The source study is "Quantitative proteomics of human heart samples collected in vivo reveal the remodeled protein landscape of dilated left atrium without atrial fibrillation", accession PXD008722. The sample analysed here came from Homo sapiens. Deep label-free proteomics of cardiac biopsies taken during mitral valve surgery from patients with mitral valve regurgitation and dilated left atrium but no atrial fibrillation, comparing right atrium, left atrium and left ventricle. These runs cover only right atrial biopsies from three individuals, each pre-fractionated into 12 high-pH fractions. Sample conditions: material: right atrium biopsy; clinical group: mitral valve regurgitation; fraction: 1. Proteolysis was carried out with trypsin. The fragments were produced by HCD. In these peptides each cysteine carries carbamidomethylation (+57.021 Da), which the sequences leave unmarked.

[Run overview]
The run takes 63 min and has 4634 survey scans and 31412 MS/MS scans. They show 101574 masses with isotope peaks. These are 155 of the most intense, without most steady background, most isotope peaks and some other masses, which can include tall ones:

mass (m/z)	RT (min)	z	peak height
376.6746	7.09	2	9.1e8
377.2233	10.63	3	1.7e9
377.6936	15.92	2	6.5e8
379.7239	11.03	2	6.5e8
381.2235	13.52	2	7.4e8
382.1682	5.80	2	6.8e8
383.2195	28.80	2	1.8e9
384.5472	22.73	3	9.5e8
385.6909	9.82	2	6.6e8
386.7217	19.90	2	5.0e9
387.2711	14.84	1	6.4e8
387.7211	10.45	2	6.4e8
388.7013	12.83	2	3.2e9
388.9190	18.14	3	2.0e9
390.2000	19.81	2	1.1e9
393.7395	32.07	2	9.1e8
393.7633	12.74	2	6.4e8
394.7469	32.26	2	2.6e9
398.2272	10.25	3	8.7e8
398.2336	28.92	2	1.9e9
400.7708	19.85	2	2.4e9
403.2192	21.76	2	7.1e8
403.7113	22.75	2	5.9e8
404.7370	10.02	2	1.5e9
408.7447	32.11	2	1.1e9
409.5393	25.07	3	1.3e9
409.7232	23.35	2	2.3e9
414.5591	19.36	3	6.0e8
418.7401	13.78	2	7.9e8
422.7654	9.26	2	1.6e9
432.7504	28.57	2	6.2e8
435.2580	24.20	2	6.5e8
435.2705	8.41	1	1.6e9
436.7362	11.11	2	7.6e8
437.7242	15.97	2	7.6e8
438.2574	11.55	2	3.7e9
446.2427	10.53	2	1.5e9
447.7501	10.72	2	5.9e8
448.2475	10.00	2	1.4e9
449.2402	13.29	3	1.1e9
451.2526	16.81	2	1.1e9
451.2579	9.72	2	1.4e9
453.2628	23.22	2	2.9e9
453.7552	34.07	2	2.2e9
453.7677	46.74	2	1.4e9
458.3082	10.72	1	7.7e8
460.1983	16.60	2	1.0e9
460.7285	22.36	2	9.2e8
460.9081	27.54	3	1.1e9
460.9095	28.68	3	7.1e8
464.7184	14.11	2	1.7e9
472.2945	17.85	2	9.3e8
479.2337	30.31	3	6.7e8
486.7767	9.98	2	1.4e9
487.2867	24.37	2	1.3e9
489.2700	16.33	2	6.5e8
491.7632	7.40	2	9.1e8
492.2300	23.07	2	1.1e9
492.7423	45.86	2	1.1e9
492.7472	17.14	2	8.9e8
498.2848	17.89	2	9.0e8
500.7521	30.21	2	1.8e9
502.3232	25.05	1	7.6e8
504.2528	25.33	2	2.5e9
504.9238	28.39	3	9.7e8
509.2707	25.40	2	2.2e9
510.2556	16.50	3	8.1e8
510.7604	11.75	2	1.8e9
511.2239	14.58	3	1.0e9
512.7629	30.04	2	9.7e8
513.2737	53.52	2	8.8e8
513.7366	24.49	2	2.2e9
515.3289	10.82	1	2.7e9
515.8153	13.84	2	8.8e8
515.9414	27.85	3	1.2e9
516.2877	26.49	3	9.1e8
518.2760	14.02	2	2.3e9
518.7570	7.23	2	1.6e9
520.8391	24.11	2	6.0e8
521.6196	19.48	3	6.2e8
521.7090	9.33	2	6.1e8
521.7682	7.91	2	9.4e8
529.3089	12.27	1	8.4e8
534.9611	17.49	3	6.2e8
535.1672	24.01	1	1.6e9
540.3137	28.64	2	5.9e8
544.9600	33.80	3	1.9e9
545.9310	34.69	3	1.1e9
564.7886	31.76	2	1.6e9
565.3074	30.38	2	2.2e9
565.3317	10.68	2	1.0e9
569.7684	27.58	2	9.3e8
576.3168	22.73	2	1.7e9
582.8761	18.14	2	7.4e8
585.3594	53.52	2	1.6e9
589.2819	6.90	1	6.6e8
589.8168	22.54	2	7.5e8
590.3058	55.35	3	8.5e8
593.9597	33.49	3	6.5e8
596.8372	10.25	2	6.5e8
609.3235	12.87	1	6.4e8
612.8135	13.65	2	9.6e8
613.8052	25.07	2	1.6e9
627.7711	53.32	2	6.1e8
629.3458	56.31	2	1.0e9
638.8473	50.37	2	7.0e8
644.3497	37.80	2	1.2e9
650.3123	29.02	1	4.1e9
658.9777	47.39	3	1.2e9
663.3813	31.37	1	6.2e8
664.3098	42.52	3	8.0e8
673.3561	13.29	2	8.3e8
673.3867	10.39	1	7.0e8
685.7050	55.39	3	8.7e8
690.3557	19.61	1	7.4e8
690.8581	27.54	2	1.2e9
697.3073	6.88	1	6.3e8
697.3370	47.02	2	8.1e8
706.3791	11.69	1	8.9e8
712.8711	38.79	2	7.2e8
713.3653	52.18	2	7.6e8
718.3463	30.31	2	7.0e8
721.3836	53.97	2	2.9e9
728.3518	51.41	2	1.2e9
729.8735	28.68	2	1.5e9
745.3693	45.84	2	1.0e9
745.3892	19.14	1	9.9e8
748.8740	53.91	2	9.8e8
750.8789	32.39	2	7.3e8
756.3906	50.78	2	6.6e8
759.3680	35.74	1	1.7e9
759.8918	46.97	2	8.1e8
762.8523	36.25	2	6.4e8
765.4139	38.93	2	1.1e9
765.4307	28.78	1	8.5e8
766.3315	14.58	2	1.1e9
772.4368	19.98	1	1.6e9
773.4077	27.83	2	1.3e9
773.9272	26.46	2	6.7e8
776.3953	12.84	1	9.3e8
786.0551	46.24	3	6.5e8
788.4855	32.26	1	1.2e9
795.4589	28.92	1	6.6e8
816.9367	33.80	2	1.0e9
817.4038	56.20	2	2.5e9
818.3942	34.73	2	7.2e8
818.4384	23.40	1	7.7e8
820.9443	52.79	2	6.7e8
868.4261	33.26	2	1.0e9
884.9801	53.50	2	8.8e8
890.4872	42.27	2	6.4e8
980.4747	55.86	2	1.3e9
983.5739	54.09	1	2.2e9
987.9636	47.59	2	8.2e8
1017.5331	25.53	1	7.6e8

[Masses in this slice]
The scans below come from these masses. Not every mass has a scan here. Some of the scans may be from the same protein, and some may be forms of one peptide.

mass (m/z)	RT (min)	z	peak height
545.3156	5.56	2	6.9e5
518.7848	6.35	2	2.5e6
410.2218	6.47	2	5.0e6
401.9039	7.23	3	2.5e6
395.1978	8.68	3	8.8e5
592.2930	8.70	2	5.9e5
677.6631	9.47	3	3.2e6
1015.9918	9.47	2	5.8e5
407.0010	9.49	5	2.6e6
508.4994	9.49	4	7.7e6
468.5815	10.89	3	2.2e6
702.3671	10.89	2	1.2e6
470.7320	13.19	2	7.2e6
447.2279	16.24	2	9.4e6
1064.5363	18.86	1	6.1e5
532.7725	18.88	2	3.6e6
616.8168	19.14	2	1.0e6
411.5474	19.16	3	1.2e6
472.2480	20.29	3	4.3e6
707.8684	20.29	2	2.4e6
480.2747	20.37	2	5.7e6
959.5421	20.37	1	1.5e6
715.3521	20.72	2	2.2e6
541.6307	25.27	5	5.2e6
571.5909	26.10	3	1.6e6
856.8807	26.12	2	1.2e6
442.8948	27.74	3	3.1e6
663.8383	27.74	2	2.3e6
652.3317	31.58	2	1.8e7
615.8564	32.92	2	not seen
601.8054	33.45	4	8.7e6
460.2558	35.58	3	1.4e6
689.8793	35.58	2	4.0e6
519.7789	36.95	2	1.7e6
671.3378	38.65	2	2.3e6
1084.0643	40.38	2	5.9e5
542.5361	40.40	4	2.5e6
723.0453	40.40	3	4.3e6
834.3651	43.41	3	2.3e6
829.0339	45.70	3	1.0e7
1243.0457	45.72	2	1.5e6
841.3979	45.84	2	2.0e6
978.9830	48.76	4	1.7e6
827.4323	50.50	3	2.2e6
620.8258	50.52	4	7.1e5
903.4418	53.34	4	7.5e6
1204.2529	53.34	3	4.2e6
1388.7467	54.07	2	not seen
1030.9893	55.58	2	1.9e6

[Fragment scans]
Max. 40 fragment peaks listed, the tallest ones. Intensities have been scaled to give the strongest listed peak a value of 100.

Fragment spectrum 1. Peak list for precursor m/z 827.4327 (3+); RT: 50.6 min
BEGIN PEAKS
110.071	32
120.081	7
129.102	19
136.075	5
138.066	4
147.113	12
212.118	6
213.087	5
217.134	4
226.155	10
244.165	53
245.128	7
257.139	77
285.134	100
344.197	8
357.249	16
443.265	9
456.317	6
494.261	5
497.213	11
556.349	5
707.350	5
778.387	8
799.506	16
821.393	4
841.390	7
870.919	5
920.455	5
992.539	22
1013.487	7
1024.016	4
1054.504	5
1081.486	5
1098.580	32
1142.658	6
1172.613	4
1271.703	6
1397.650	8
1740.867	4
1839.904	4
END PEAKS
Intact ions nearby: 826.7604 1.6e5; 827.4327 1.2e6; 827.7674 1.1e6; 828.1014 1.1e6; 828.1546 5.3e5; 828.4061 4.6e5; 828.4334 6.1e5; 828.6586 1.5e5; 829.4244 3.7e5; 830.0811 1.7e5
Candidate sequences: {"HFPDPLASSEKENTQPFVVLPK": "confident"}
Source protein: Protein Niban 1 (NIBAN1, Q9BZQ8)
Fragment assignments:
  285.134 b2+
  257.139 a2+
  244.165 y2+
  1098.580 y20++
  110.071 imm. H
  992.539 y18++
  129.102 y1-H2O+
  357.249 y3+
  799.506 y7+
  147.113 y1+
  497.213 b4+
  226.155 y2-H2O+
  443.265 int(PFVV)
  344.197 int(PFV)
  778.387 b7+
  120.081 imm. F
  245.128 int(FP)
  841.390 b15++
  1271.703 y11+
  456.317 y4+
  1142.658 y10+
  707.350 b6+
  1081.486 b10+
  556.349 int(PFVVL)
  494.261 int(PDPLA)
  213.087 int(PD)
  217.134 int(FP-CO)

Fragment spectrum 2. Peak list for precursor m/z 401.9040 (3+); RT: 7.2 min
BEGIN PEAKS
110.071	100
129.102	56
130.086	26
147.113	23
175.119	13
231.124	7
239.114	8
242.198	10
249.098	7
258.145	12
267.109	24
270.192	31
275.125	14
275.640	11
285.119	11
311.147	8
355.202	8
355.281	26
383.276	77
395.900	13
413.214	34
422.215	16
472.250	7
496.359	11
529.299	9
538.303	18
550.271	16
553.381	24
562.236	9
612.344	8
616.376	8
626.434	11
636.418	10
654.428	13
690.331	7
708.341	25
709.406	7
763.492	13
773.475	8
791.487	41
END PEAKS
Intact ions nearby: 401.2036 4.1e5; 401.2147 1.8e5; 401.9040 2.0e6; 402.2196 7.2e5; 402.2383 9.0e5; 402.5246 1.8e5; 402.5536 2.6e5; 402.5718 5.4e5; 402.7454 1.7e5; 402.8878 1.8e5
Candidate sequences: {"RIILGTHHEK": "confident"}
Source protein: Huntingtin-interacting protein 1-related protein (HIP1R, O75146)
Fragment assignments:
  110.071 imm. H
  383.276 b3+
  129.102 y1-H2O+
  791.487 b7+
  413.214 y3+
  270.192 b2+
  130.086 y1-NH3+
  355.281 a3+
  708.341 y6+
  553.381 b5+
  267.109 int(HE)
  147.113 y1+
  550.271 y4+
  275.125 int(HH)
  654.428 b6+
  395.900 parent-H2O+++
  763.492 a7+
  258.145 y2-H2O+
  275.640 y4++
  626.434 a6+
  496.359 b4+
  636.418 b6-H2O+
  242.198 a2+
  529.299 b9++
  239.114 int(TH)
  773.475 b7-H2O+
  249.098 int(HE-H2O)
  690.331 y6-H2O+

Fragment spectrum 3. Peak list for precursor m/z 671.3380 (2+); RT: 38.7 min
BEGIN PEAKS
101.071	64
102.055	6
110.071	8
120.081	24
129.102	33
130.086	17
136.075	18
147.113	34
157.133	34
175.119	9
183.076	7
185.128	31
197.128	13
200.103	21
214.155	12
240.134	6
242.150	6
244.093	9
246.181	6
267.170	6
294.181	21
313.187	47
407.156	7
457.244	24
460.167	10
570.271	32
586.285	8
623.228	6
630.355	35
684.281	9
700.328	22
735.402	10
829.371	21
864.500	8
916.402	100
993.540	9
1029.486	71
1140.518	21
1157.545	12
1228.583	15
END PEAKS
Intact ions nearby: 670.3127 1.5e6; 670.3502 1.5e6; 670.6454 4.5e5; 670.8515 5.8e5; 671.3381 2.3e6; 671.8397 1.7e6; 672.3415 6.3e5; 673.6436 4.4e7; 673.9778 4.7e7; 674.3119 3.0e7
Candidate sequences: {"LAQLSENEYFK": "confident"}
Source protein: E3 ubiquitin-protein ligase CBL-B (CBLB, Q13191)
Fragment assignments:
  916.402 y7+
  1029.486 y8+
  101.071 imm. Q
  313.187 b3+
  147.113 y1+
  157.133 a2+
  129.102 y1-H2O+
  570.271 y9-H2O++
  185.128 b2+
  120.081 imm. F
  457.244 y3+
  700.328 y5+
  294.181 y2+
  1140.518 y9-NH3+
  200.103 int(AQ)
  829.371 y6+
  136.075 imm. Y
  130.086 y1-NH3+
  1228.583 y10+
  214.155 int(QL-CO)
  1157.545 y9+
  460.167 int(SENE)
  244.093 int(EN)
  586.285 y4+
  407.156 int(NEY)
  242.150 int(QL)
  102.055 imm. E

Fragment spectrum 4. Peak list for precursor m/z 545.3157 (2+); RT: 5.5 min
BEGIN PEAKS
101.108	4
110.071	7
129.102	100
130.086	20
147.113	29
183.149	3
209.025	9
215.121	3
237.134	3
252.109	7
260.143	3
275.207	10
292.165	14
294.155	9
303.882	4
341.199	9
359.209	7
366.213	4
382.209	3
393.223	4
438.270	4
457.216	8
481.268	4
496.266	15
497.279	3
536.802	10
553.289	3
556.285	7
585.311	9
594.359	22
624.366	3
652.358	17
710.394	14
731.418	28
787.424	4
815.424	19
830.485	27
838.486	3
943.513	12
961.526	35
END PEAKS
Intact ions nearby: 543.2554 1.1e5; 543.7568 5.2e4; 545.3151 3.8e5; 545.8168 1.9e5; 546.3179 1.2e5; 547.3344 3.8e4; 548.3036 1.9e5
Candidate sequences: {"KMVHGVYKK": "confident"}
Source protein: NADH dehydrogenase [ubiquinone] 1 beta subcomplex subunit 6 (NDUFB6, O95139)
Fragment assignments:
  129.102 y1-H2O+
  961.526 y8+
  147.113 y1+
  731.418 y6+
  830.485 y7+
  594.359 y5+
  130.086 y1-NH3+
  815.424 b7+
  652.358 b6+
  496.266 b4+
  292.165 int(YK)
  943.513 b8+
  536.802 parent-NH3++
  275.207 y2+
  294.155 int(VHG)
  341.199 b3-H2O+
  457.216 int(HGVY)
  359.209 b3+
  110.071 imm. H
  393.223 int(VHGV)
  787.424 a7+
  481.268 y8++
  366.213 y6++
  101.108 a1+
  438.270 y3+
  553.289 b5+
  260.143 b2+
  237.134 int(VH)
  624.366 a6+

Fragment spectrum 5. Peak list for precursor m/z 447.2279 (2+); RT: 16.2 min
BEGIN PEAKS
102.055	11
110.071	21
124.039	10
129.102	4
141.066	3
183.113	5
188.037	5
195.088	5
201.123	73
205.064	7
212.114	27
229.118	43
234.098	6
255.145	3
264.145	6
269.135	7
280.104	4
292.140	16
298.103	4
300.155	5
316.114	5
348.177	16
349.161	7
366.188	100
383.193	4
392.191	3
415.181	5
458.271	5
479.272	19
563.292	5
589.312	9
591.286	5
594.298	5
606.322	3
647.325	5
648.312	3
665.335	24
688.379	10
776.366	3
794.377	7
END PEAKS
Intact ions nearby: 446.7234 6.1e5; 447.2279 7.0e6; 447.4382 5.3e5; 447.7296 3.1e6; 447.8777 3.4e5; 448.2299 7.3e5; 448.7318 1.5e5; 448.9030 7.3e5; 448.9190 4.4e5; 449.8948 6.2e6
Candidate sequences: {"GM(ox)VMVSPR with an M+1 precursor": "possible", "VEYAQQR": "unlikely"}
Source protein: GTP-binding protein 1 (GTPBP1, O00178), if the peptide is right
Fragment assignments, assuming the first:
  688.379 y6+
  589.312 y5+
  205.064 b2+
  458.271 y4+
  141.066 b2-CH4SO+
  255.145 y2-NH3+

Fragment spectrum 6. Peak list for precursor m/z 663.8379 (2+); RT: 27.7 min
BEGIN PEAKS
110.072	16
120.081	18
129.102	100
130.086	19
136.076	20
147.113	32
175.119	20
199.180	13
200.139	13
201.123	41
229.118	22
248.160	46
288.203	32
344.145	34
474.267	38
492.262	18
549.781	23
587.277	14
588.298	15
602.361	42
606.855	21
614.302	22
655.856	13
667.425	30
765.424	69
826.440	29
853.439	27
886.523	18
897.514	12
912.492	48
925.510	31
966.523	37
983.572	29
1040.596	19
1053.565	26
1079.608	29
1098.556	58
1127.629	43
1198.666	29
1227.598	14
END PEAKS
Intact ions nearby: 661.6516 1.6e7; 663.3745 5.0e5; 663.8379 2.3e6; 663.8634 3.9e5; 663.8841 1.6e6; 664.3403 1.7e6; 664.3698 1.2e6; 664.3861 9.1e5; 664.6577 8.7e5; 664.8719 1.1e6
Candidate sequences: {"VEDAFYKGELR": "confident"}
Source protein: Mitochondrial transcription rescue factor 1 (MTRES1, Q9P0P8)
Fragment assignments:
  765.424 y6+
  1098.556 y9+
  912.492 y7+
  602.361 y5+
  201.123 a2+
  474.267 y4+
  344.145 b3+
  288.203 y2+
  549.781 y9++
  229.118 b2+
  614.302 y10++
  136.076 imm. Y
  175.119 y1+
  120.081 imm. F
  1227.598 y10+

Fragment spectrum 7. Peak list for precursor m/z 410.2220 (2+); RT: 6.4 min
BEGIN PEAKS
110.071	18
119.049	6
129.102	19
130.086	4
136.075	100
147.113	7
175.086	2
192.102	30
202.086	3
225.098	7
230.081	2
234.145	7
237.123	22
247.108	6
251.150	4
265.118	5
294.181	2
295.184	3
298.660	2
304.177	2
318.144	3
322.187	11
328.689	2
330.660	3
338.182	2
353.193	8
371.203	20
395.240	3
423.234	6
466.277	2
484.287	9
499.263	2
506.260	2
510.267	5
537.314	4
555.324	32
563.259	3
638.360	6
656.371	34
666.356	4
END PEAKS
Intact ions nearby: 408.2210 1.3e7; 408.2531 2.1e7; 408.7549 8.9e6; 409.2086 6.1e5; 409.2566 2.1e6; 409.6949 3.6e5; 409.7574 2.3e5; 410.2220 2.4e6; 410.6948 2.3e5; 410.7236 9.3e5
Candidate sequences: {"YTALHSK": "confident"}
Source protein: Microtubule-actin cross-linking factor 1, isoforms 1/2/3/4/5 (MACF1, Q9UPN3)
Fragment assignments:
  136.075 imm. Y
  656.371 y6+
  555.324 y5+
  237.123 a2+
  371.203 y3+
  129.102 y1-H2O+
  110.071 imm. H
  322.187 int(ALH)
  484.287 y4+
  353.193 y3-H2O+
  234.145 y2+
  225.098 int(HS)
  147.113 y1+
  247.108 b2-H2O+
  423.234 int(TALH)
  638.360 y6-H2O+
  265.118 b2+
  251.150 int(LH)
  537.314 y5-H2O+
  130.086 y1-NH3+
  318.144 b3-H2O+
  466.277 y4-H2O+
  328.689 y6++
  338.182 int(LHS)

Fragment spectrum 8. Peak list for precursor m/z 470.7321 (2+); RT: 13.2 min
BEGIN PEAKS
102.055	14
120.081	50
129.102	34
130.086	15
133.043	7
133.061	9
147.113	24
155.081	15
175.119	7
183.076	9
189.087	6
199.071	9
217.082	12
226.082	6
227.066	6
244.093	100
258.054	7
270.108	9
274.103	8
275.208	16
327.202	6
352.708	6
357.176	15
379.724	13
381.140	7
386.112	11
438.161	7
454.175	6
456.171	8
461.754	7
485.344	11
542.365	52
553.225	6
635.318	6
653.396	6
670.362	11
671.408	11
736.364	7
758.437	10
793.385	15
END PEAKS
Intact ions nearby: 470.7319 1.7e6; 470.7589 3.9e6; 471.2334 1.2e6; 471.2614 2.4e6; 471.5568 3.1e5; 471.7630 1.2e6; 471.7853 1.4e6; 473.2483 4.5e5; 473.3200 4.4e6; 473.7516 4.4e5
Candidate sequences: {"FGTCTVQK": "confident"}
Source protein: Pro-adrenomedullin (ADM, P35318)
Fragment assignments:
  120.081 imm. F
  129.102 y1-H2O+
  147.113 y1+
  793.385 y7+
  130.086 y1-NH3+
  133.043 imm. C(cam)
  736.364 y6+
  635.318 y5+

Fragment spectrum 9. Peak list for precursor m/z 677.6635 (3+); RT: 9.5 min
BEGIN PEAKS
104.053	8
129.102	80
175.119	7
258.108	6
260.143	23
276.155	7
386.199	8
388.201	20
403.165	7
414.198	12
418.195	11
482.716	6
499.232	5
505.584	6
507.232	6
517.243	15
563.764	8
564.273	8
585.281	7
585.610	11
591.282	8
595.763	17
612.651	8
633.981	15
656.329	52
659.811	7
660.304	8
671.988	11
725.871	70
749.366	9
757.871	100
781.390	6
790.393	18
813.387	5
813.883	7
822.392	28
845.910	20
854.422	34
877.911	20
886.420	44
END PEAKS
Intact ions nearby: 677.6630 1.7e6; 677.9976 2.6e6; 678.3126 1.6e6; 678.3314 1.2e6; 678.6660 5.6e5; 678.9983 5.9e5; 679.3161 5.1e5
Candidate sequences: {"MKQEPVKPEEGRDM(ox)ANR": "confident"}
Source protein: Transforming protein RhoA (RHOA, P61586)
Fragment assignments:
  757.871 y13++
  725.871 y13-CH4SO++
  656.329 parent-CH4SO+++
  886.420 y15++
  854.422 y15-CH4SO++
  822.392 y14++
  260.143 b2+
  877.911 y15-NH3++
  388.201 b3+
  790.393 y14-CH4SO++
  595.763 y10++
  633.981 y16+++
  517.243 b4+
  418.195 y7++
  671.988 parent-NH3+++
  749.366 y13-NH3++
  563.764 y10-CH4SO++
  591.282 y15+++
  104.053 imm. M
  659.811 y11++
  813.883 y14-NH3++
  175.119 y1+
  482.716 y8++
  507.232 y4+
  258.108 int(QE)
  813.387 y14-H2O++
  499.232 b4-H2O+

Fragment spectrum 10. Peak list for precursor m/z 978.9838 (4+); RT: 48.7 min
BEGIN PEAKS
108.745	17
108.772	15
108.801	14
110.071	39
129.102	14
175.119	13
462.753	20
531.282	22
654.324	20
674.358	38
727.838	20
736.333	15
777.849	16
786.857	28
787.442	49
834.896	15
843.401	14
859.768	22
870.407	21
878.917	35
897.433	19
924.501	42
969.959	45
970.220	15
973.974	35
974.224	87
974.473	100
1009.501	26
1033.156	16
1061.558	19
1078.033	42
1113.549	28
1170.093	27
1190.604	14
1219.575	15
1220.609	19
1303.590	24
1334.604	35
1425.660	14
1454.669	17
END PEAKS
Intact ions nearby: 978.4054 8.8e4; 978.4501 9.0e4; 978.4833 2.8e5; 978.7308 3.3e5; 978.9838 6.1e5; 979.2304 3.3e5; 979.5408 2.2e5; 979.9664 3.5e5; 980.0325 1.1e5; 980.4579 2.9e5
Candidate sequences: {"EVCRDFAVLEDHTLAHSLQEQEIEHHLASNVQR with an M+2 precursor": "probable"}
Source protein: Coiled-coil domain-containing protein 50 (CCDC50, Q8IVM0)
Fragment assignments:
  974.473 parent-NH3++++ isotope
  974.224 parent-NH3++++
  787.442 y7+
  924.501 y8+
  1078.033 y18++
  110.071 imm. H
  674.358 y6+
  1334.604 b11+
  973.974 parent-H2O++++
  878.917 b15++
  1113.549 y19++
  786.857 b13++
  1170.093 y20++
  1009.501 y17++
  859.768 y22+++
  531.282 y9++
  870.407 b15-NH3++
  462.753 y8++
  1061.558 y9+
  1220.609 y21++
  777.849 b13-H2O++
  1219.575 b10+
  736.333 b12++
  843.401 b14++
  1425.660 b24++
  1190.604 y10+
  175.119 y1+

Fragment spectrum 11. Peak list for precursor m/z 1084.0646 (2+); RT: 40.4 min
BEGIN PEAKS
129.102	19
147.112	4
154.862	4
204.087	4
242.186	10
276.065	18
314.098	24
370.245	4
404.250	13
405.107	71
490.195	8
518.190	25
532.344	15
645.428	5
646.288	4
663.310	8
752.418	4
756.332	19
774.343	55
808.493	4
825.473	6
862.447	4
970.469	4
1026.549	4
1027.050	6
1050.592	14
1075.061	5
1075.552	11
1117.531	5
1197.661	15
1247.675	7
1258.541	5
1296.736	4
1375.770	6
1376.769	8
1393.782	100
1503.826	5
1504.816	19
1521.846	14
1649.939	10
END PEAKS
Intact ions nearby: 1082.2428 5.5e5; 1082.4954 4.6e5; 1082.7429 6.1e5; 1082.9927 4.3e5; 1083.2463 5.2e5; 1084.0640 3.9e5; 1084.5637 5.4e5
Candidate sequences: {"DCEIKQPVFGANYIKGTVK": "confident"}
Source protein: WW domain-binding protein 2 (WBP2, Q969T9)
Fragment assignments:
  1393.782 y13+
  405.107 b3+
  774.343 b6+
  518.190 b4+
  1504.816 y14-NH3+
  756.332 b6-H2O+
  129.102 y1-H2O+
  276.065 b2+
  532.344 y5+
  1197.661 y11+
  1050.592 y10+
  1521.846 y14+
  404.250 y4+
  1075.552 parent-NH3++
  1649.939 y15+
  242.186 int(IK)
  1376.769 y13-H2O+ isotope
  490.195 a4+
  1375.770 y13-H2O+
  825.473 y15++
  1027.050 y18++ isotope
  645.428 y6+
  1503.826 y14-H2O+
  1117.531 b9+
  1075.061 parent-H2O++
  970.469 b8+
  646.288 b5+
  1026.549 y18++
  752.418 y14-H2O++
  370.245 int(IKQ)
  808.493 y7+
  1296.736 y12+
  147.112 y1+

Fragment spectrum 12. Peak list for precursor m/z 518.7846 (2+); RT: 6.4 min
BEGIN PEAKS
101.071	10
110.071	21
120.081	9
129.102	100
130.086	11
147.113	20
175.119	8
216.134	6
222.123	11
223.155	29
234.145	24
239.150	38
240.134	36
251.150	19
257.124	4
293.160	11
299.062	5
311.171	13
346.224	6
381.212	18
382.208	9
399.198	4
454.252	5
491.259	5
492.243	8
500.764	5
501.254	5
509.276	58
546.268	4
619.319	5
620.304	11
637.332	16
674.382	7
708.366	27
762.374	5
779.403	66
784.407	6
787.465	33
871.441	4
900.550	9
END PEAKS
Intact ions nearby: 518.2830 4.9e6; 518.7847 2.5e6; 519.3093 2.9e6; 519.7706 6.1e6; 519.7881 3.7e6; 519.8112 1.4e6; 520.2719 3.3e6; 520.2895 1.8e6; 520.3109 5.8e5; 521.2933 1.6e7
Candidate sequences: {"QKAAQQFSK with an M+1 precursor": "confident"}
Source protein: Unconventional myosin-XVIIIa (MYO18A, Q92614)
Fragment assignments:
  129.102 y1-H2O+
  779.403 y7+
  509.276 y4+
  239.150 b2-H2O+
  240.134 b2-NH3+
  708.366 y6+
  234.145 y2+
  147.113 y1+
  381.212 y3+
  637.332 y5+
  311.171 b3-NH3+
  130.086 y1-NH3+
  620.304 y5-NH3+
  101.071 a1+
  382.208 b4-NH3+
  120.081 imm. F
  492.243 y4-NH3+
  784.407 b7-H2O+
  216.134 y2-H2O+
  491.259 y4-H2O+
  454.252 y8++
  619.319 y5-H2O+
  762.374 y7-NH3+
  871.441 b8-H2O+
  399.198 int(AAQQ)
  257.124 int(QQ)

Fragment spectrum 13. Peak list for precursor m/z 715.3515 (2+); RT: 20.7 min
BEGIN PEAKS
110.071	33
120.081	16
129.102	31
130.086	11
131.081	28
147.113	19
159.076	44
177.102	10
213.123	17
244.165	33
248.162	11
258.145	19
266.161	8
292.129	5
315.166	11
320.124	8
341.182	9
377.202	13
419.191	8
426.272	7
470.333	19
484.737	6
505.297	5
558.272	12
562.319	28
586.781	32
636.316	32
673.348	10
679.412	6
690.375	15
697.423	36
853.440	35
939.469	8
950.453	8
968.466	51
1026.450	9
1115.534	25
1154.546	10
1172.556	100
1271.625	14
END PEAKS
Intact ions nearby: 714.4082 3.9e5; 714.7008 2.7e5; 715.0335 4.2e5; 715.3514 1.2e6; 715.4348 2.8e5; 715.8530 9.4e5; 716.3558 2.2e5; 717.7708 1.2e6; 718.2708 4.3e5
Candidate sequences: {"SAVGFDYQGKTEK": "confident"}
Source protein: Src substrate cortactin (CTTN, Q14247)
Fragment assignments:
  1172.556 y10+
  968.466 y8+
  159.076 b2+
  853.440 y7+
  636.316 y11++
  586.781 y10++
  129.102 y1-H2O+
  131.081 a2+
  562.319 y5+
  1115.534 y9+
  258.145 b3+
  147.113 y1+
  120.081 imm. F
  690.375 y6+
  1271.625 y11+
  377.202 y3+
  558.272 y9++
  130.086 y1-NH3+
  315.166 b4+
  673.348 y6-NH3+
  1154.546 b11+
  320.124 int(GFD)
  419.191 int(VGFD)
  950.453 y8-H2O+
  484.737 y8++
  292.129 int(YQ)
  505.297 y4+

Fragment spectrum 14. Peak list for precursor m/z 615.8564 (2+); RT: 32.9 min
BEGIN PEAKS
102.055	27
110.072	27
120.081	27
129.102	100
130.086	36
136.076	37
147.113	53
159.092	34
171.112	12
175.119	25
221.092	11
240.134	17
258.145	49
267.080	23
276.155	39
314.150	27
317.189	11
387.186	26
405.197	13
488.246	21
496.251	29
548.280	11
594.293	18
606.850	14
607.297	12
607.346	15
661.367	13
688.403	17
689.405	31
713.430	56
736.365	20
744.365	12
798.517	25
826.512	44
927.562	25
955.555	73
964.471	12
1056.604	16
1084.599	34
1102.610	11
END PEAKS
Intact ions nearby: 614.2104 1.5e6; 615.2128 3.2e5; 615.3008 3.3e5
Candidate sequences: {"RLTLASALEEK": "probable"}
Source protein: Microtubule-actin cross-linking factor 1, isoforms 1/2/3/4/5 (MACF1, Q9UPN3)
Fragment assignments:
  129.102 y1-H2O+
  955.555 b9+
  713.430 b7+
  147.113 y1+
  258.145 y2-H2O+
  826.512 b8+
  276.155 y2+
  130.086 y1-NH3+
  1084.599 b10+
  102.055 imm. E
  387.186 y3-H2O+
  927.562 a9+
  798.517 a8+
  1056.604 a10+
  607.346 parent-NH3++
  606.850 parent-H2O++
  405.197 y3+

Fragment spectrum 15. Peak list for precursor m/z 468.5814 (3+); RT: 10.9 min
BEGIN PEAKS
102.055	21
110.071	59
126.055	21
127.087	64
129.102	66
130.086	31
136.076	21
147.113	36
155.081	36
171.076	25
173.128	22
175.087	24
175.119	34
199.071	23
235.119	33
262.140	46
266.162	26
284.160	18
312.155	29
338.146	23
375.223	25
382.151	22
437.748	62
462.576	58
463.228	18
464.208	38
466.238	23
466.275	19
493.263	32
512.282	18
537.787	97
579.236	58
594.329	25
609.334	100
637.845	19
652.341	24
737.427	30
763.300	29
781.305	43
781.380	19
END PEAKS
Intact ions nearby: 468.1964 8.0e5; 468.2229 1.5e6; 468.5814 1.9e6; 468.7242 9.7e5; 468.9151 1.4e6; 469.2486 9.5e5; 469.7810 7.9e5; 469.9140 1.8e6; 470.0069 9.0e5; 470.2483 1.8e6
Candidate sequences: {"ESIAEHKPHIDK": "confident"}
Source protein: Microtubule-actin cross-linking factor 1, isoforms 1/2/3/4/5 (MACF1, Q9UPN3)
Fragment assignments:
  609.334 y5+
  537.787 y9++
  129.102 y1-H2O+
  437.748 y7++
  110.071 imm. H
  462.576 parent-H2O+++
  262.140 y2+
  147.113 y1+
  235.119 int(PH)
  493.263 y8-H2O++
  130.086 y1-NH3+
  737.427 y6+
  312.155 b3-H2O+
  266.162 int(HK)
  375.223 y3+
  594.329 y10++
  338.146 int(AEH)
  199.071 b2-H2O+
  466.238 int(AEHK)
  102.055 a1+
  637.845 y11++
  512.282 y4+
  463.228 int(PHID)

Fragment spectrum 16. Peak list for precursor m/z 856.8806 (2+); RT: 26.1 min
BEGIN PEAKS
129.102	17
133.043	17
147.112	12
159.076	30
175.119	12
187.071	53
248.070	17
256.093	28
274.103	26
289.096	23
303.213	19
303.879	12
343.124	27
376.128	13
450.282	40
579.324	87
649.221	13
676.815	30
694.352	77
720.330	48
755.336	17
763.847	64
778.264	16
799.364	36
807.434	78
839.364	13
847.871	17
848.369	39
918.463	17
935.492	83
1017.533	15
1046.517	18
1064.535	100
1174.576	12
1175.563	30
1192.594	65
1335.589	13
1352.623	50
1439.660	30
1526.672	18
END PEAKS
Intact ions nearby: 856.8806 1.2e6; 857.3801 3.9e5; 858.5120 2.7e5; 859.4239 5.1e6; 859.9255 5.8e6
Candidate sequences: {"DASSCQEQLDEFRK": "confident"}
Source protein: Microtubule-actin cross-linking factor 1, isoforms 1/2/3/4/5 (MACF1, Q9UPN3)
Fragment assignments:
  1064.535 y8+
  579.324 y4+
  935.492 y7+
  807.434 y6+
  694.352 y5+
  1192.594 y9+
  763.847 y12++
  187.071 b2+
  1352.623 y10+
  720.330 y11++
  450.282 y3+
  848.369 parent-NH3++
  799.364 y13++
  676.815 y10++
  1439.660 y11+
  159.076 a2+
  1175.563 y9-NH3+
  256.093 b3-H2O+
  343.124 b4-H2O+
  274.103 b3+
  289.096 int(CQ)
  303.213 y2+
  1046.517 y8-H2O+
  129.102 y1-H2O+
  755.336 y12-NH3++
  847.871 parent-H2O++
  133.043 imm. C(cam)
  248.070 int(SC)
  918.463 y7-NH3+
  778.264 b7+
  649.221 b6+
  1335.589 y10-NH3+
  376.128 int(SCQ)
  1174.576 y9-H2O+
  147.112 y1+

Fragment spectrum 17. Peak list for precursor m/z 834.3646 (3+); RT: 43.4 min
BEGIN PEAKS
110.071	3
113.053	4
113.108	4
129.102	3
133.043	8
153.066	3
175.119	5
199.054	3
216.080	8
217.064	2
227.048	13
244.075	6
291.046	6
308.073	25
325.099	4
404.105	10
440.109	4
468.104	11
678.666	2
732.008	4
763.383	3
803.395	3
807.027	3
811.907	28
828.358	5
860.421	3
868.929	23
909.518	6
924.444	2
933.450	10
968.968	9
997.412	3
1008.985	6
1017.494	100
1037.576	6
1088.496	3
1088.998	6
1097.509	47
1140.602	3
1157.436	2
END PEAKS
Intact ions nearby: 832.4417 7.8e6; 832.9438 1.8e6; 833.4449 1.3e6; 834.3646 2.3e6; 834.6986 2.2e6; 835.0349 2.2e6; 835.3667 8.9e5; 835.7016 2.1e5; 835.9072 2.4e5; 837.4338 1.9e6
Candidate sequences: {"CM(ox)CPAENPGCRDQPFTILYR": "confident"}
Source protein: Fibulin-5 (FBLN5, Q9UBX5)
Fragment assignments:
  1017.494 y17++
  1097.509 y18++
  811.907 y13++
  308.073 b2+
  868.929 y14++
  468.104 b3+
  404.105 b3-CH4SO+
  933.450 y15++
  968.968 y16++
  133.043 a1+
  909.518 y7+
  1037.576 y8+
  244.075 b2-CH4SO+
  1088.998 y18-NH3++
  1008.985 y17-NH3++
  175.119 y1+
  828.358 parent-H2O+++
  732.008 y18+++
  440.109 a3+
  803.395 y13-NH3++
  763.383 y12++
  1088.496 y18-H2O++
  860.421 y14-NH3++
  678.666 y17+++
  924.444 y15-H2O++

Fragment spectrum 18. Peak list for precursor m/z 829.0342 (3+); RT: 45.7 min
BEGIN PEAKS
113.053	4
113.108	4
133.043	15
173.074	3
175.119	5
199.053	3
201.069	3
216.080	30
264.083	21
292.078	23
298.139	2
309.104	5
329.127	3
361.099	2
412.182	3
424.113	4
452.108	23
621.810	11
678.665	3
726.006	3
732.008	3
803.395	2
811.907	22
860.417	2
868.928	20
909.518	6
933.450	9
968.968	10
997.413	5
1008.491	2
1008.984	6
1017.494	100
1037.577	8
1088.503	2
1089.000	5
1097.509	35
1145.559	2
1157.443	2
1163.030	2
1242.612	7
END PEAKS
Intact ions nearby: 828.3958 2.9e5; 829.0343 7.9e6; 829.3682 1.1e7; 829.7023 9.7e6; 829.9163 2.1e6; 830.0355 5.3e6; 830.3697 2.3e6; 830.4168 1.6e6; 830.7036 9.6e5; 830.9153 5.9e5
Against scan 17, this peptide measures about 15.99 Da lighter. Recurring here: scan 17's y13++, y14++, y15++, y16++, y17++, y17+++, y18++ and y18+++. Moved by the same mass: scan 17's b2+ to 292.078, b3+ to 452.108.
Candidate sequences: {"CMCPAENPGCRDQPFTILYR": "confident"}
Source protein: Fibulin-5 (FBLN5, Q9UBX5)
Fragment assignments:
  1017.494 y17++
  1097.509 y18++
  452.108 b3+
  292.078 b2+
  811.907 y13++
  264.083 a2+
  868.928 y14++
  133.043 a1+
  968.968 y16++
  933.450 y15++
  1037.577 y8+
  1008.984 y17-NH3++
  909.518 y7+
  175.119 y1+
  1089.000 y18-NH3++
  424.113 a3+
  329.127 int(CPA)
  732.008 y18+++
  678.665 y17+++
  412.182 int(PAEN)
  803.395 y13-NH3++
  860.417 y14-NH3++
  1008.491 y17-H2O++
  298.139 int(PAE)
  1088.503 y18-H2O++
  1163.030 y19++

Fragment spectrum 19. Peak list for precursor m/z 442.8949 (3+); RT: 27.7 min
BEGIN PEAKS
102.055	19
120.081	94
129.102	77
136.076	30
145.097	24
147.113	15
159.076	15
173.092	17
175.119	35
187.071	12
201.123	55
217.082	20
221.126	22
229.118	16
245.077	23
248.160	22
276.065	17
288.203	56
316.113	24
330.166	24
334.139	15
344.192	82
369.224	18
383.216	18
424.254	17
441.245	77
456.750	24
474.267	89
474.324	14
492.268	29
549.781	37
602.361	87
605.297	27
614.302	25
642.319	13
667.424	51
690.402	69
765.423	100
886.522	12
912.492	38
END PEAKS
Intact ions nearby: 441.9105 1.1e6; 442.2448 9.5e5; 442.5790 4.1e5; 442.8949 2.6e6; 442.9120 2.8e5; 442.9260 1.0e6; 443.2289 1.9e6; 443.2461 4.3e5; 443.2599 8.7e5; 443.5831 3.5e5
The same neutral mass as scan 6, in a different charge state and at about the same time. Shared peaks include scan 6's y1+, y2+, y4+, y5+, y6+, y7+, y9++ and y10++.
Candidate sequences: {"VEDAFYKGELR": "confident"}
Source protein: Mitochondrial transcription rescue factor 1 (MTRES1, Q9P0P8)
Fragment assignments:
  765.423 y6+
  120.081 imm. F
  474.267 y4+
  602.361 y5+
  288.203 y2+
  201.123 a2+
  912.492 y7+
  549.781 y9++
  175.119 y1+
  136.076 imm. Y
  492.268 y8++
  605.297 y10-H2O++
  614.302 y10++
  456.750 y7++
  316.113 int(EDA)
  245.077 int(ED)
  217.082 int(ED-CO)
  102.055 imm. E
  383.216 y6++
  229.118 b2+
  159.076 int(DA-CO)
  334.139 int(DAF)
  187.071 int(DA)

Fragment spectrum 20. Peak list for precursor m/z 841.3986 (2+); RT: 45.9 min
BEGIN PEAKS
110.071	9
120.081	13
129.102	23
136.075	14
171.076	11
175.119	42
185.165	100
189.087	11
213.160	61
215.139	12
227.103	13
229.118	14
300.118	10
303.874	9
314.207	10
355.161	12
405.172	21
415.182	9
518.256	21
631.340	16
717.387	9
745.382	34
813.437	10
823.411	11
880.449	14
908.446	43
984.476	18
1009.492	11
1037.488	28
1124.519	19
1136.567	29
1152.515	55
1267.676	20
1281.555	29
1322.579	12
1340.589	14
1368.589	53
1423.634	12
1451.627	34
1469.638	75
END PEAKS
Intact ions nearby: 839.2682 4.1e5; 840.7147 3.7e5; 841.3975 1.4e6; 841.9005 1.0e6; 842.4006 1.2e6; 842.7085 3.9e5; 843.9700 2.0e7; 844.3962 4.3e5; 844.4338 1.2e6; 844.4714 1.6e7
Candidate sequences: {"VLTSEDEYNLLS(fo)DR": "probable"}
Source protein: Protein Niban 1 (NIBAN1, Q9BZQ8)
Fragment assignments:
  185.165 a2+
  1469.638 y12+
  213.160 b2+
  1152.515 y9+
  1368.589 y11+
  908.446 y7+
  175.119 y1+
  745.382 y6+
  1451.627 y12-H2O+
  1281.555 y10+
  1037.488 y8+
  405.172 y3+
  518.256 y4+
  631.340 y5+
  136.075 imm. Y
  229.118 int(LS(fo))
  215.139 int(LT)
  189.087 int(TS)
  171.076 int(TS-H2O)
  314.207 b3+

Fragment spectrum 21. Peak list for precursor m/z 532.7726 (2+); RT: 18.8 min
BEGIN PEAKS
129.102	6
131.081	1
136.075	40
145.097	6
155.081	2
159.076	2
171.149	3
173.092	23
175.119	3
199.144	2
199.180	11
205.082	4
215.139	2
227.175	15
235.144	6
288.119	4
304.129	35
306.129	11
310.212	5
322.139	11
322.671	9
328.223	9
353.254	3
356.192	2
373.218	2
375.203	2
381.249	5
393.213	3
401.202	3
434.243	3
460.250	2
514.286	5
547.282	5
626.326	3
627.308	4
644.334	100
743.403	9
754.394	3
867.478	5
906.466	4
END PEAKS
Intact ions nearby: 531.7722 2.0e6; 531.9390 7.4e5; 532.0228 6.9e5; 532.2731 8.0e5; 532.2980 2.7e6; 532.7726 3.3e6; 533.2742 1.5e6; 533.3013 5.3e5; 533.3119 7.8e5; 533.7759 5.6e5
Candidate sequences: {"GTYVPSSPTR": "confident"}
Source protein: WD repeat domain phosphoinositide-interacting protein 2 (WIPI2, Q9Y4P8)
Fragment assignments:
  644.334 y6+
  136.075 imm. Y
  304.129 b3-H2O+
  322.139 b3+
  322.671 y6++
  743.403 y7+
  547.282 y5+
  906.466 y8+
  627.308 y6-NH3+
  626.326 y6-H2O+
  175.119 y1+
  460.250 y4+
  356.192 y3-NH3+
  159.076 b2+
  373.218 y3+
  131.081 a2+

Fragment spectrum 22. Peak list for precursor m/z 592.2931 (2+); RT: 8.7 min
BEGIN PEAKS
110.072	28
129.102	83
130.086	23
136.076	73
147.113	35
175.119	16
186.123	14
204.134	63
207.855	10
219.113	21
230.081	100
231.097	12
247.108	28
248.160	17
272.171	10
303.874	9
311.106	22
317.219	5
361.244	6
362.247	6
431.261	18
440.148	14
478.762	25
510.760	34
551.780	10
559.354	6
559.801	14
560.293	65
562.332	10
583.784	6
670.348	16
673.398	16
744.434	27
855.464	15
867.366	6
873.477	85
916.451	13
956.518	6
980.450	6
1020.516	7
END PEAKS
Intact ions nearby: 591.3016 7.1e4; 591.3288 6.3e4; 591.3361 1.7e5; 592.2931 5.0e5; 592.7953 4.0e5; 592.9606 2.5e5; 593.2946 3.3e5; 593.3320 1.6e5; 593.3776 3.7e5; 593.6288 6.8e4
Candidate sequences: {"YM(ox)EANKNIGK": "confident"}
Source protein: Quinone oxidoreductase PIG3 (TP53I3, Q53FA7)
Fragment assignments:
  873.477 y8+
  129.102 y1-H2O+
  136.076 imm. Y
  560.293 parent-CH4SO++
  204.134 y2+
  147.113 y1+
  510.760 y9++
  247.108 b2-CH4SO+
  744.434 y7+
  478.762 y9-CH4SO++
  130.086 y1-NH3+
  311.106 b2+
  431.261 y4+
  673.398 y6+
  855.464 y8-H2O+
  440.148 b3+
  186.123 y2-H2O+
  916.451 b8-CH4SO+
  1020.516 y9+
  980.450 b8+
  867.366 b7+
  559.354 y5+
  956.518 y9-CH4SO+
  583.784 parent-NH3++
  317.219 y3+

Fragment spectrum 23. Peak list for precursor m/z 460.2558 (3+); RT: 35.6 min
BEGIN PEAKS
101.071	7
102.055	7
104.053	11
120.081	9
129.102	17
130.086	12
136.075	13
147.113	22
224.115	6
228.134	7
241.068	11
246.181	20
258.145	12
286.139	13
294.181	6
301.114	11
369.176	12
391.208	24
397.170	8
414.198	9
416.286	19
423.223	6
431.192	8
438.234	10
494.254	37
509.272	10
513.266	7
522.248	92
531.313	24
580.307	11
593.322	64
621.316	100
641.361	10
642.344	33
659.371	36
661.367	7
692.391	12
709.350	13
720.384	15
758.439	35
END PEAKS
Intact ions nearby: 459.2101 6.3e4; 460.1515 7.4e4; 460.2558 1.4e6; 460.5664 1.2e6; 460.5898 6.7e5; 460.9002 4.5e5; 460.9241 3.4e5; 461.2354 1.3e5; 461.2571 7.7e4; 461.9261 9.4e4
Candidate sequences: {"RFSMVVQDGIVK": "confident"}
Source protein: Peroxiredoxin-5, mitochondrial (PRDX5, P30044)
Fragment assignments:
  621.316 b5+
  522.248 b4+
  593.322 a5+
  494.254 a4+
  659.371 y6+
  758.439 y7+
  642.344 y6-NH3+
  391.208 b3+
  531.313 y5+
  147.113 y1+
  246.181 y2+
  416.286 y4+
  129.102 y1-H2O+
  720.384 b6+
  286.139 int(DGI)
  692.391 a6+
  130.086 y1-NH3+
  301.114 int(QDG)
  104.053 imm. M
  641.361 y6-H2O+
  120.081 imm. F
  414.198 int(QDGI)
  101.071 imm. Q
  228.134 int(VQ)

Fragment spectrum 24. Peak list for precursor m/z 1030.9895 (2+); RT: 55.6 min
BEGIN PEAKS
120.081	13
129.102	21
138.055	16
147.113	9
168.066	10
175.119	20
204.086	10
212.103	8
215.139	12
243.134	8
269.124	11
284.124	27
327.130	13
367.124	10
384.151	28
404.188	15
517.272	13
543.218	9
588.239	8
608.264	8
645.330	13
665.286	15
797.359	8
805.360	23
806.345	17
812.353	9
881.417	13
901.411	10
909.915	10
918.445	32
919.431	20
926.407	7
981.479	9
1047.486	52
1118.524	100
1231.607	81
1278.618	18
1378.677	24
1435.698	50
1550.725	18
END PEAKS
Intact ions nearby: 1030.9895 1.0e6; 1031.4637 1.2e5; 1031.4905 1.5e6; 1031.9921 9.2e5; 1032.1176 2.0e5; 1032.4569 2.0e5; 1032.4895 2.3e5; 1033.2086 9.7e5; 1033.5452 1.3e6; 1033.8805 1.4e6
Candidate sequences: {"EIGPNDGFLAQ(deam)LCQLNDR": "probable"}
Source protein: Dual specificity protein phosphatase 3 (DUSP3, P51452)
Fragment assignments:
  1118.524 y9+
  1231.607 y10+
  1047.486 y8+
  1435.698 y12+
  918.445 y7+
  384.151 int(GPND)
  1378.677 y11+
  805.360 y6+
  175.119 y1+
  1550.725 y13+
  665.286 b7-H2O+
  404.188 y3+
  327.130 int(PND)
  517.272 y4+
  881.417 y15++
  120.081 imm. F
  645.330 y5+
  215.139 a2+
  269.124 int(GPN)
  901.411 y7-NH3+
  812.353 b8-H2O+
  212.103 int(PN)
  243.134 b2+
  608.264 b6-H2O+

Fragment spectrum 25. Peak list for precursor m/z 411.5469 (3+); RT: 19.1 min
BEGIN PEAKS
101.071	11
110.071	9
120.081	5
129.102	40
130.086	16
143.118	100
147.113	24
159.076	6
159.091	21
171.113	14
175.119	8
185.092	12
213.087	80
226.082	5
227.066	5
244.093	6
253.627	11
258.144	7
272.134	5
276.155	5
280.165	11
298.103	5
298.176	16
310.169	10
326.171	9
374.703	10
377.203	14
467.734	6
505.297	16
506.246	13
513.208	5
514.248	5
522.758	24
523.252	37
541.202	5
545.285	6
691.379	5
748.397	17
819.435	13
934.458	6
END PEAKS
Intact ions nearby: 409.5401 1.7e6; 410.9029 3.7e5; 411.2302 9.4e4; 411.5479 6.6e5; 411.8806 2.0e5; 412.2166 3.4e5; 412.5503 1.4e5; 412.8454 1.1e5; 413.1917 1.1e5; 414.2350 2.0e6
Candidate sequences: {"GLQDAGWKTEK": "confident"}
Source protein: RUS family member 1 (RUSF1, Q96GQ5)
Fragment assignments:
  143.118 a2+
  129.102 y1-H2O+
  523.252 y9-NH3++
  522.758 y9-H2O++
  147.113 y1+
  159.091 imm. W
  748.397 y6+
  130.086 y1-NH3+
  505.297 y4+
  377.203 y3+
  171.113 b2+
  819.435 y7+
  101.071 imm. Q
  374.703 y6++
  258.144 y2-H2O+
  467.734 y8++
  244.093 int(QD)
  934.458 y8+
  691.379 y5+
  276.155 y2+

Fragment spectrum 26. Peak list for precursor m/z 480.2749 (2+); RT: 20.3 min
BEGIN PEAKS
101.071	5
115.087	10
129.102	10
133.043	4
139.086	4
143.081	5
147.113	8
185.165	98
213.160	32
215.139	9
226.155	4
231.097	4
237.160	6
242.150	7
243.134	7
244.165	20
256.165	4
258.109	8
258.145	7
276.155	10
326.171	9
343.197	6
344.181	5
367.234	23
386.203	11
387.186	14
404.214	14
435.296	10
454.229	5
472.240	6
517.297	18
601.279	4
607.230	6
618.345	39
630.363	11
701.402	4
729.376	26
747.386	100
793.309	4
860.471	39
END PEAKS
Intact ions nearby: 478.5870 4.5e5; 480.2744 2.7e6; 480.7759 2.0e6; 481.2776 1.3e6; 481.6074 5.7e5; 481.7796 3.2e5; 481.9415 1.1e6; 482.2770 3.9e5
Candidate sequences: {"VLETLQEK": "confident"}
Source protein: Glutamate--cysteine ligase catalytic subunit (GCLC, P48506)
Fragment assignments:
  747.386 y6+
  185.165 a2+
  860.471 y7+
  618.345 y5+
  213.160 b2+
  729.376 y6-H2O+
  517.297 y4+
  404.214 y3+
  387.186 y3-NH3+
  386.203 y3-H2O+
  276.155 y2+
  129.102 y1-H2O+
  215.139 int(TL)
  326.171 int(LET-H2O)
  258.109 int(QE)
  147.113 y1+
  242.150 int(LQ)
  258.145 y2-H2O+
  243.134 int(LE)
  343.197 int(TLQ)
  472.240 int(ETLQ)
  344.181 int(LET)
  101.071 imm. Q
  231.097 int(ET)

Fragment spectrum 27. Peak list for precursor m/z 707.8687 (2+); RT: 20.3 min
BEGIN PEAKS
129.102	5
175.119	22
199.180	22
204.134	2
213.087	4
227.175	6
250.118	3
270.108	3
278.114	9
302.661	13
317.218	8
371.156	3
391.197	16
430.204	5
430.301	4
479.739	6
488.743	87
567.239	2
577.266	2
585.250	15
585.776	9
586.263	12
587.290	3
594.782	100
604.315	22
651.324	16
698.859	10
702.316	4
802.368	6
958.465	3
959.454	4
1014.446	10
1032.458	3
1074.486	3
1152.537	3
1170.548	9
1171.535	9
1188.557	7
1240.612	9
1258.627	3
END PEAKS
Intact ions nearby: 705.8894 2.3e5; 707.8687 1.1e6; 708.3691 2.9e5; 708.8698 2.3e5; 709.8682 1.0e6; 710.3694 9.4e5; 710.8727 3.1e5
Candidate sequences: {"ILPDGTVDGTRDR": "probable"}
Source protein: Fibroblast growth factor 1 (FGF1, P05230)
Fragment assignments:
  594.782 y11++
  488.743 y9++
  175.119 y1+
  199.180 a2+
  604.315 y5+
  651.324 y12++
  585.250 int(PDGTVD)
  586.263 y11-NH3++
  698.859 parent-H2O++
  1170.548 y11-H2O+
  585.776 y11-H2O++
  1240.612 b12+
  1171.535 y11-NH3+
  1188.557 y11+
  227.175 b2+
  479.739 y9-H2O++
  430.204 int(DGTR)
  959.454 y9-NH3+
  213.087 int(PD)
  702.316 y6-NH3+
  371.156 int(PDGT)
  587.290 y5-NH3+
  1074.486 y10-NH3+
  958.465 y9-H2O+
  270.108 int(PDG)

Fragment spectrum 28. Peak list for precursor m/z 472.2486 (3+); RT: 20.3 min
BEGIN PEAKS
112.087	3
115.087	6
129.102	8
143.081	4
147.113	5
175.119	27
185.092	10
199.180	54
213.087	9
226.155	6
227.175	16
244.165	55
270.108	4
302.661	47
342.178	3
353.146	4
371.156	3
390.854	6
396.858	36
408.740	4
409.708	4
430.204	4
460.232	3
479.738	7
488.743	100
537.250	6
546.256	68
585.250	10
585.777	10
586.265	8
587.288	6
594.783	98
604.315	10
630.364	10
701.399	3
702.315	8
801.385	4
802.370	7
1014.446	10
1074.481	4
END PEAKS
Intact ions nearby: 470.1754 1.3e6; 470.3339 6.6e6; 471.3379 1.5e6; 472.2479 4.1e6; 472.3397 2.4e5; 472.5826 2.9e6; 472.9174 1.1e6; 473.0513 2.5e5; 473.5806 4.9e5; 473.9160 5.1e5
Same neutral mass as scan 27, in a different charge state and at about the same time. The peaks in common include that scan's b2+, y1+, y5+, y9++ and y11++.
Candidate sequences: {"ILPDGTVDGTRDR": "confident"}
Source protein: Fibroblast growth factor 1 (FGF1, P05230)
Fragment assignments:
  488.743 y9++
  594.783 y11++
  546.256 y10++
  199.180 a2+
  302.661 y5++
  396.858 y11+++
  175.119 y1+
  227.175 b2+
  585.777 y11-H2O++
  604.315 y5+
  185.092 int(PD-CO)
  585.250 int(PDGTVD)
  213.087 int(PD)
  702.315 y6-NH3+
  586.265 y11-NH3++
  479.738 y9-H2O++
  537.250 y10-H2O++
  587.288 y5-NH3+
  430.204 int(DGTR)
  409.708 y7++
  270.108 int(PDG)
  801.385 y7-NH3+
  1074.481 y10-NH3+
  371.156 int(PDGT)
  460.232 y8++
  112.087 imm. R-NH3

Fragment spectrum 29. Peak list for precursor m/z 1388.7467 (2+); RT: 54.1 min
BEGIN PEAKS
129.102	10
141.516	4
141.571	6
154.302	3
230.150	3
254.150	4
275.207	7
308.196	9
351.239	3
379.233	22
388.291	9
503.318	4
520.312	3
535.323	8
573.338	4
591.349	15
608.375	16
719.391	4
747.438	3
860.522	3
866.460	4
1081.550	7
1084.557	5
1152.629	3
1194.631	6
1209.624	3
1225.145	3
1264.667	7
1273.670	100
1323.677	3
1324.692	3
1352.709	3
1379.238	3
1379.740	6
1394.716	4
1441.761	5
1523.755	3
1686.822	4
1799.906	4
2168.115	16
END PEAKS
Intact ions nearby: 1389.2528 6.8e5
Candidate sequences: {"TKPPLAPGTILYEAELSQFSEDIKK with an M+1 precursor": "confident"}
Source protein: Protein Niban 1 (NIBAN1, Q9BZQ8)
Fragment assignments:
  1273.670 y23++
  379.233 int(PPLA)
  608.375 b6+
  2168.115 y19+
  591.349 b6-NH3+
  129.102 y1-H2O+
  308.196 int(PPL)
  388.291 y3+
  1264.667 y23-H2O++
  275.207 y2+
  1081.550 y9+
  1379.740 parent-NH3++
  1194.631 y10+
  1084.557 y19++
  719.391 y6+
  1394.716 y12+
  503.318 y4+
  1799.906 y15+
  1686.822 y14+
  866.460 y7+
  230.150 b2+
  1324.692 y11+ isotope
  1523.755 y13+
  520.312 b5-NH3+
  1379.238 parent-H2O++
  1225.145 y22++
  1323.677 y11+

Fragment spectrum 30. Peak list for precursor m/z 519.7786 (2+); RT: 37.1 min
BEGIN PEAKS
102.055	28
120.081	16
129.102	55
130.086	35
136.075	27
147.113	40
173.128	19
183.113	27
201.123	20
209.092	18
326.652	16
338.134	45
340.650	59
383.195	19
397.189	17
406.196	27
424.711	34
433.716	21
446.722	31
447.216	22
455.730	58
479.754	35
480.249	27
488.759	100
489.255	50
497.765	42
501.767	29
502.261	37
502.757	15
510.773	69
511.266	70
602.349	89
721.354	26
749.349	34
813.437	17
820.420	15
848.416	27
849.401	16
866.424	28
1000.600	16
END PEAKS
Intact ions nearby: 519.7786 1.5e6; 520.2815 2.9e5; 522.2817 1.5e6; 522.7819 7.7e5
Candidate sequences: {"(pyro)-QPEVPSSLAK": "probable"}
Source protein: Protein Niban 1 (NIBAN1, Q9BZQ8)
Fragment assignments:
  602.349 y6+
  511.266 parent-NH3++
  510.773 parent-H2O++
  129.102 y1-H2O+
  338.134 b3+
  147.113 y1+
  130.086 y1-NH3+
  102.055 imm. E
  201.123 y2-NH3+
  209.092 b2+
  813.437 y8-NH3+

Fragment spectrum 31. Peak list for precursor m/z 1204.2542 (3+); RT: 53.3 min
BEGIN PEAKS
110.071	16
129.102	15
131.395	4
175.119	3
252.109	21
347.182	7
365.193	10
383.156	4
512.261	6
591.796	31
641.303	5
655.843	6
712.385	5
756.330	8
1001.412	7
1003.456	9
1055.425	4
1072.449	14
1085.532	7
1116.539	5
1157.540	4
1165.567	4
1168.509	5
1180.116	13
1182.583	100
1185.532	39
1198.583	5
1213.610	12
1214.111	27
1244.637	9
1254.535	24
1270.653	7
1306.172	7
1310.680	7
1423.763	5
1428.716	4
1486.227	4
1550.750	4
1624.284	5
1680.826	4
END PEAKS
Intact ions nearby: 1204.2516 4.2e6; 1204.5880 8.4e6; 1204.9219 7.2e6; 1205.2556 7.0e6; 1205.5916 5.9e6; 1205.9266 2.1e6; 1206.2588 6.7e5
Candidate sequences: {"HNLFEDNMALPSESVSSLTDLKPPTGSNQASPAR": "probable"}
Source protein: Protein Niban 1 (NIBAN1, Q9BZQ8)
Fragment assignments:
  1182.583 y12+
  1185.532 b10+
  591.796 y12++
  1214.111 y24++ isotope
  252.109 b2+
  110.071 imm. H
  1072.449 b9+
  1213.610 y24++
  365.193 b3+
  756.330 b6+
  347.182 b3-H2O+
  1310.680 y13+
  1001.412 b8+
  1085.532 y11+
  512.261 b4+
  655.843 y13++
  641.303 b5+
  1168.509 b10-NH3+
  1423.763 y14+
  1198.583 parent-NH3+++
  712.385 y14++
  1055.425 b9-NH3+
  1165.567 y12-NH3+
  1157.540 a10+
  175.119 y1+

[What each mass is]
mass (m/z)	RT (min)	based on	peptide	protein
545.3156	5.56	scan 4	KMVHGVYKK	NDUFB6
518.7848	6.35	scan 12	QKAAQQFSK with an M+1 precursor	MYO18A
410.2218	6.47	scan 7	YTALHSK	MACF1
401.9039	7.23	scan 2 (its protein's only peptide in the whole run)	RIILGTHHEK	HIP1R (rests on one peptide)
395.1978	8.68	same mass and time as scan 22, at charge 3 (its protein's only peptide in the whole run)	YM(ox)EANKNIGK	TP53I3 (rests on one peptide)
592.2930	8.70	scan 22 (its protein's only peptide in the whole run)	YM(ox)EANKNIGK	TP53I3 (rests on one peptide)
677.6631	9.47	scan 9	MKQEPVKPEEGRDM(ox)ANR	RHOA
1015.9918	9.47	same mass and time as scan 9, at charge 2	MKQEPVKPEEGRDM(ox)ANR	RHOA
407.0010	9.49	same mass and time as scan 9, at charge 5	MKQEPVKPEEGRDM(ox)ANR	RHOA
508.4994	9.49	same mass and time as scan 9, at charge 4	MKQEPVKPEEGRDM(ox)ANR	RHOA
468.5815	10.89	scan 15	ESIAEHKPHIDK	MACF1
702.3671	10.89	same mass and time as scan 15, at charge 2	ESIAEHKPHIDK	MACF1
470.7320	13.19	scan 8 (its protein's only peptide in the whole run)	FGTCTVQK	ADM (rests on one peptide)
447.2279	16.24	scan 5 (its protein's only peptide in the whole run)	GM(ox)VMVSPR with an M+1 precursor (only a guess)	GTPBP1, if the peptide is right (rests on one peptide)
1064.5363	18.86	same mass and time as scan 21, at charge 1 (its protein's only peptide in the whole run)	GTYVPSSPTR	WIPI2 (rests on one peptide)
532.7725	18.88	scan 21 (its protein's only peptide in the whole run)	GTYVPSSPTR	WIPI2 (rests on one peptide)
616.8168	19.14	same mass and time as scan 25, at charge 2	GLQDAGWKTEK	RUSF1
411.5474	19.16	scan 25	GLQDAGWKTEK	RUSF1
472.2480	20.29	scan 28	ILPDGTVDGTRDR	FGF1
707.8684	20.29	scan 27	ILPDGTVDGTRDR	FGF1
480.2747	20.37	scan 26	VLETLQEK	GCLC
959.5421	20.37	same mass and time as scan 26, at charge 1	VLETLQEK	GCLC
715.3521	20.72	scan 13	SAVGFDYQGKTEK	CTTN
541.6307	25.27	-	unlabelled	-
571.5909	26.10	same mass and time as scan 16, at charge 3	DASSCQEQLDEFRK	MACF1
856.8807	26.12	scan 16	DASSCQEQLDEFRK	MACF1
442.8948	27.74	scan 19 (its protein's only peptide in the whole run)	VEDAFYKGELR	MTRES1 (rests on one peptide)
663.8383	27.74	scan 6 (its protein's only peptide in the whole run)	VEDAFYKGELR	MTRES1 (rests on one peptide)
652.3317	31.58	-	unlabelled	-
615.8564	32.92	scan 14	RLTLASALEEK	MACF1
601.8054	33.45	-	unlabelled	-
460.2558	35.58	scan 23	RFSMVVQDGIVK	PRDX5
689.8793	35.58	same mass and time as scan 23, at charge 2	RFSMVVQDGIVK	PRDX5
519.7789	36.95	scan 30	(pyro)-QPEVPSSLAK	NIBAN1
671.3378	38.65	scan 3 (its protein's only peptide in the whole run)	LAQLSENEYFK	CBLB (rests on one peptide)
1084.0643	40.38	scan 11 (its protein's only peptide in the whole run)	DCEIKQPVFGANYIKGTVK	WBP2 (rests on one peptide)
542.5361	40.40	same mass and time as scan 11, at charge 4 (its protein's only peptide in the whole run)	DCEIKQPVFGANYIKGTVK	WBP2 (rests on one peptide)
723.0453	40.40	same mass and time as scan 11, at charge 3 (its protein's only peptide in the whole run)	DCEIKQPVFGANYIKGTVK	WBP2 (rests on one peptide)
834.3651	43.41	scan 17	CM(ox)CPAENPGCRDQPFTILYR	FBLN5
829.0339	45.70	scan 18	CMCPAENPGCRDQPFTILYR	FBLN5
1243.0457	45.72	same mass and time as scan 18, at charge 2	CMCPAENPGCRDQPFTILYR	FBLN5
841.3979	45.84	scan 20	VLTSEDEYNLLS(fo)DR	NIBAN1
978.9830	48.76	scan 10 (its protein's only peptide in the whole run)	EVCRDFAVLEDHTLAHSLQEQEIEHHLASNVQR with an M+2 precursor	CCDC50 (rests on one peptide)
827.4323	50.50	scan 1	HFPDPLASSEKENTQPFVVLPK	NIBAN1
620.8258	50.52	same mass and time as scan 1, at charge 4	HFPDPLASSEKENTQPFVVLPK	NIBAN1
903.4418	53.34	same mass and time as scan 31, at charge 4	HNLFEDNMALPSESVSSLTDLKPPTGSNQASPAR	NIBAN1
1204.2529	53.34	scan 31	HNLFEDNMALPSESVSSLTDLKPPTGSNQASPAR	NIBAN1
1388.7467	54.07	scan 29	TKPPLAPGTILYEAELSQFSEDIKK with an M+1 precursor	NIBAN1
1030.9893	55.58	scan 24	EIGPNDGFLAQ(deam)LCQLNDR	DUSP3

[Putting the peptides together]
- Scans 1, 20, 29, 30 and 31: 5 peptides of Protein Niban 1 (NIBAN1, Q9BZQ8). These scans cover residues 61-85, 125-160, 566-599 and 627-636 of its 928 residues.
- Scans 7, 14, 15 and 16: 4 peptides of Microtubule-actin cross-linking factor 1, isoforms 1/2/3/4/5 (MACF1, Q9UPN3). These scans cover residues 2706-2716, 3980-3986, 4321-4334 and 5828-5839 of its 7388 residues.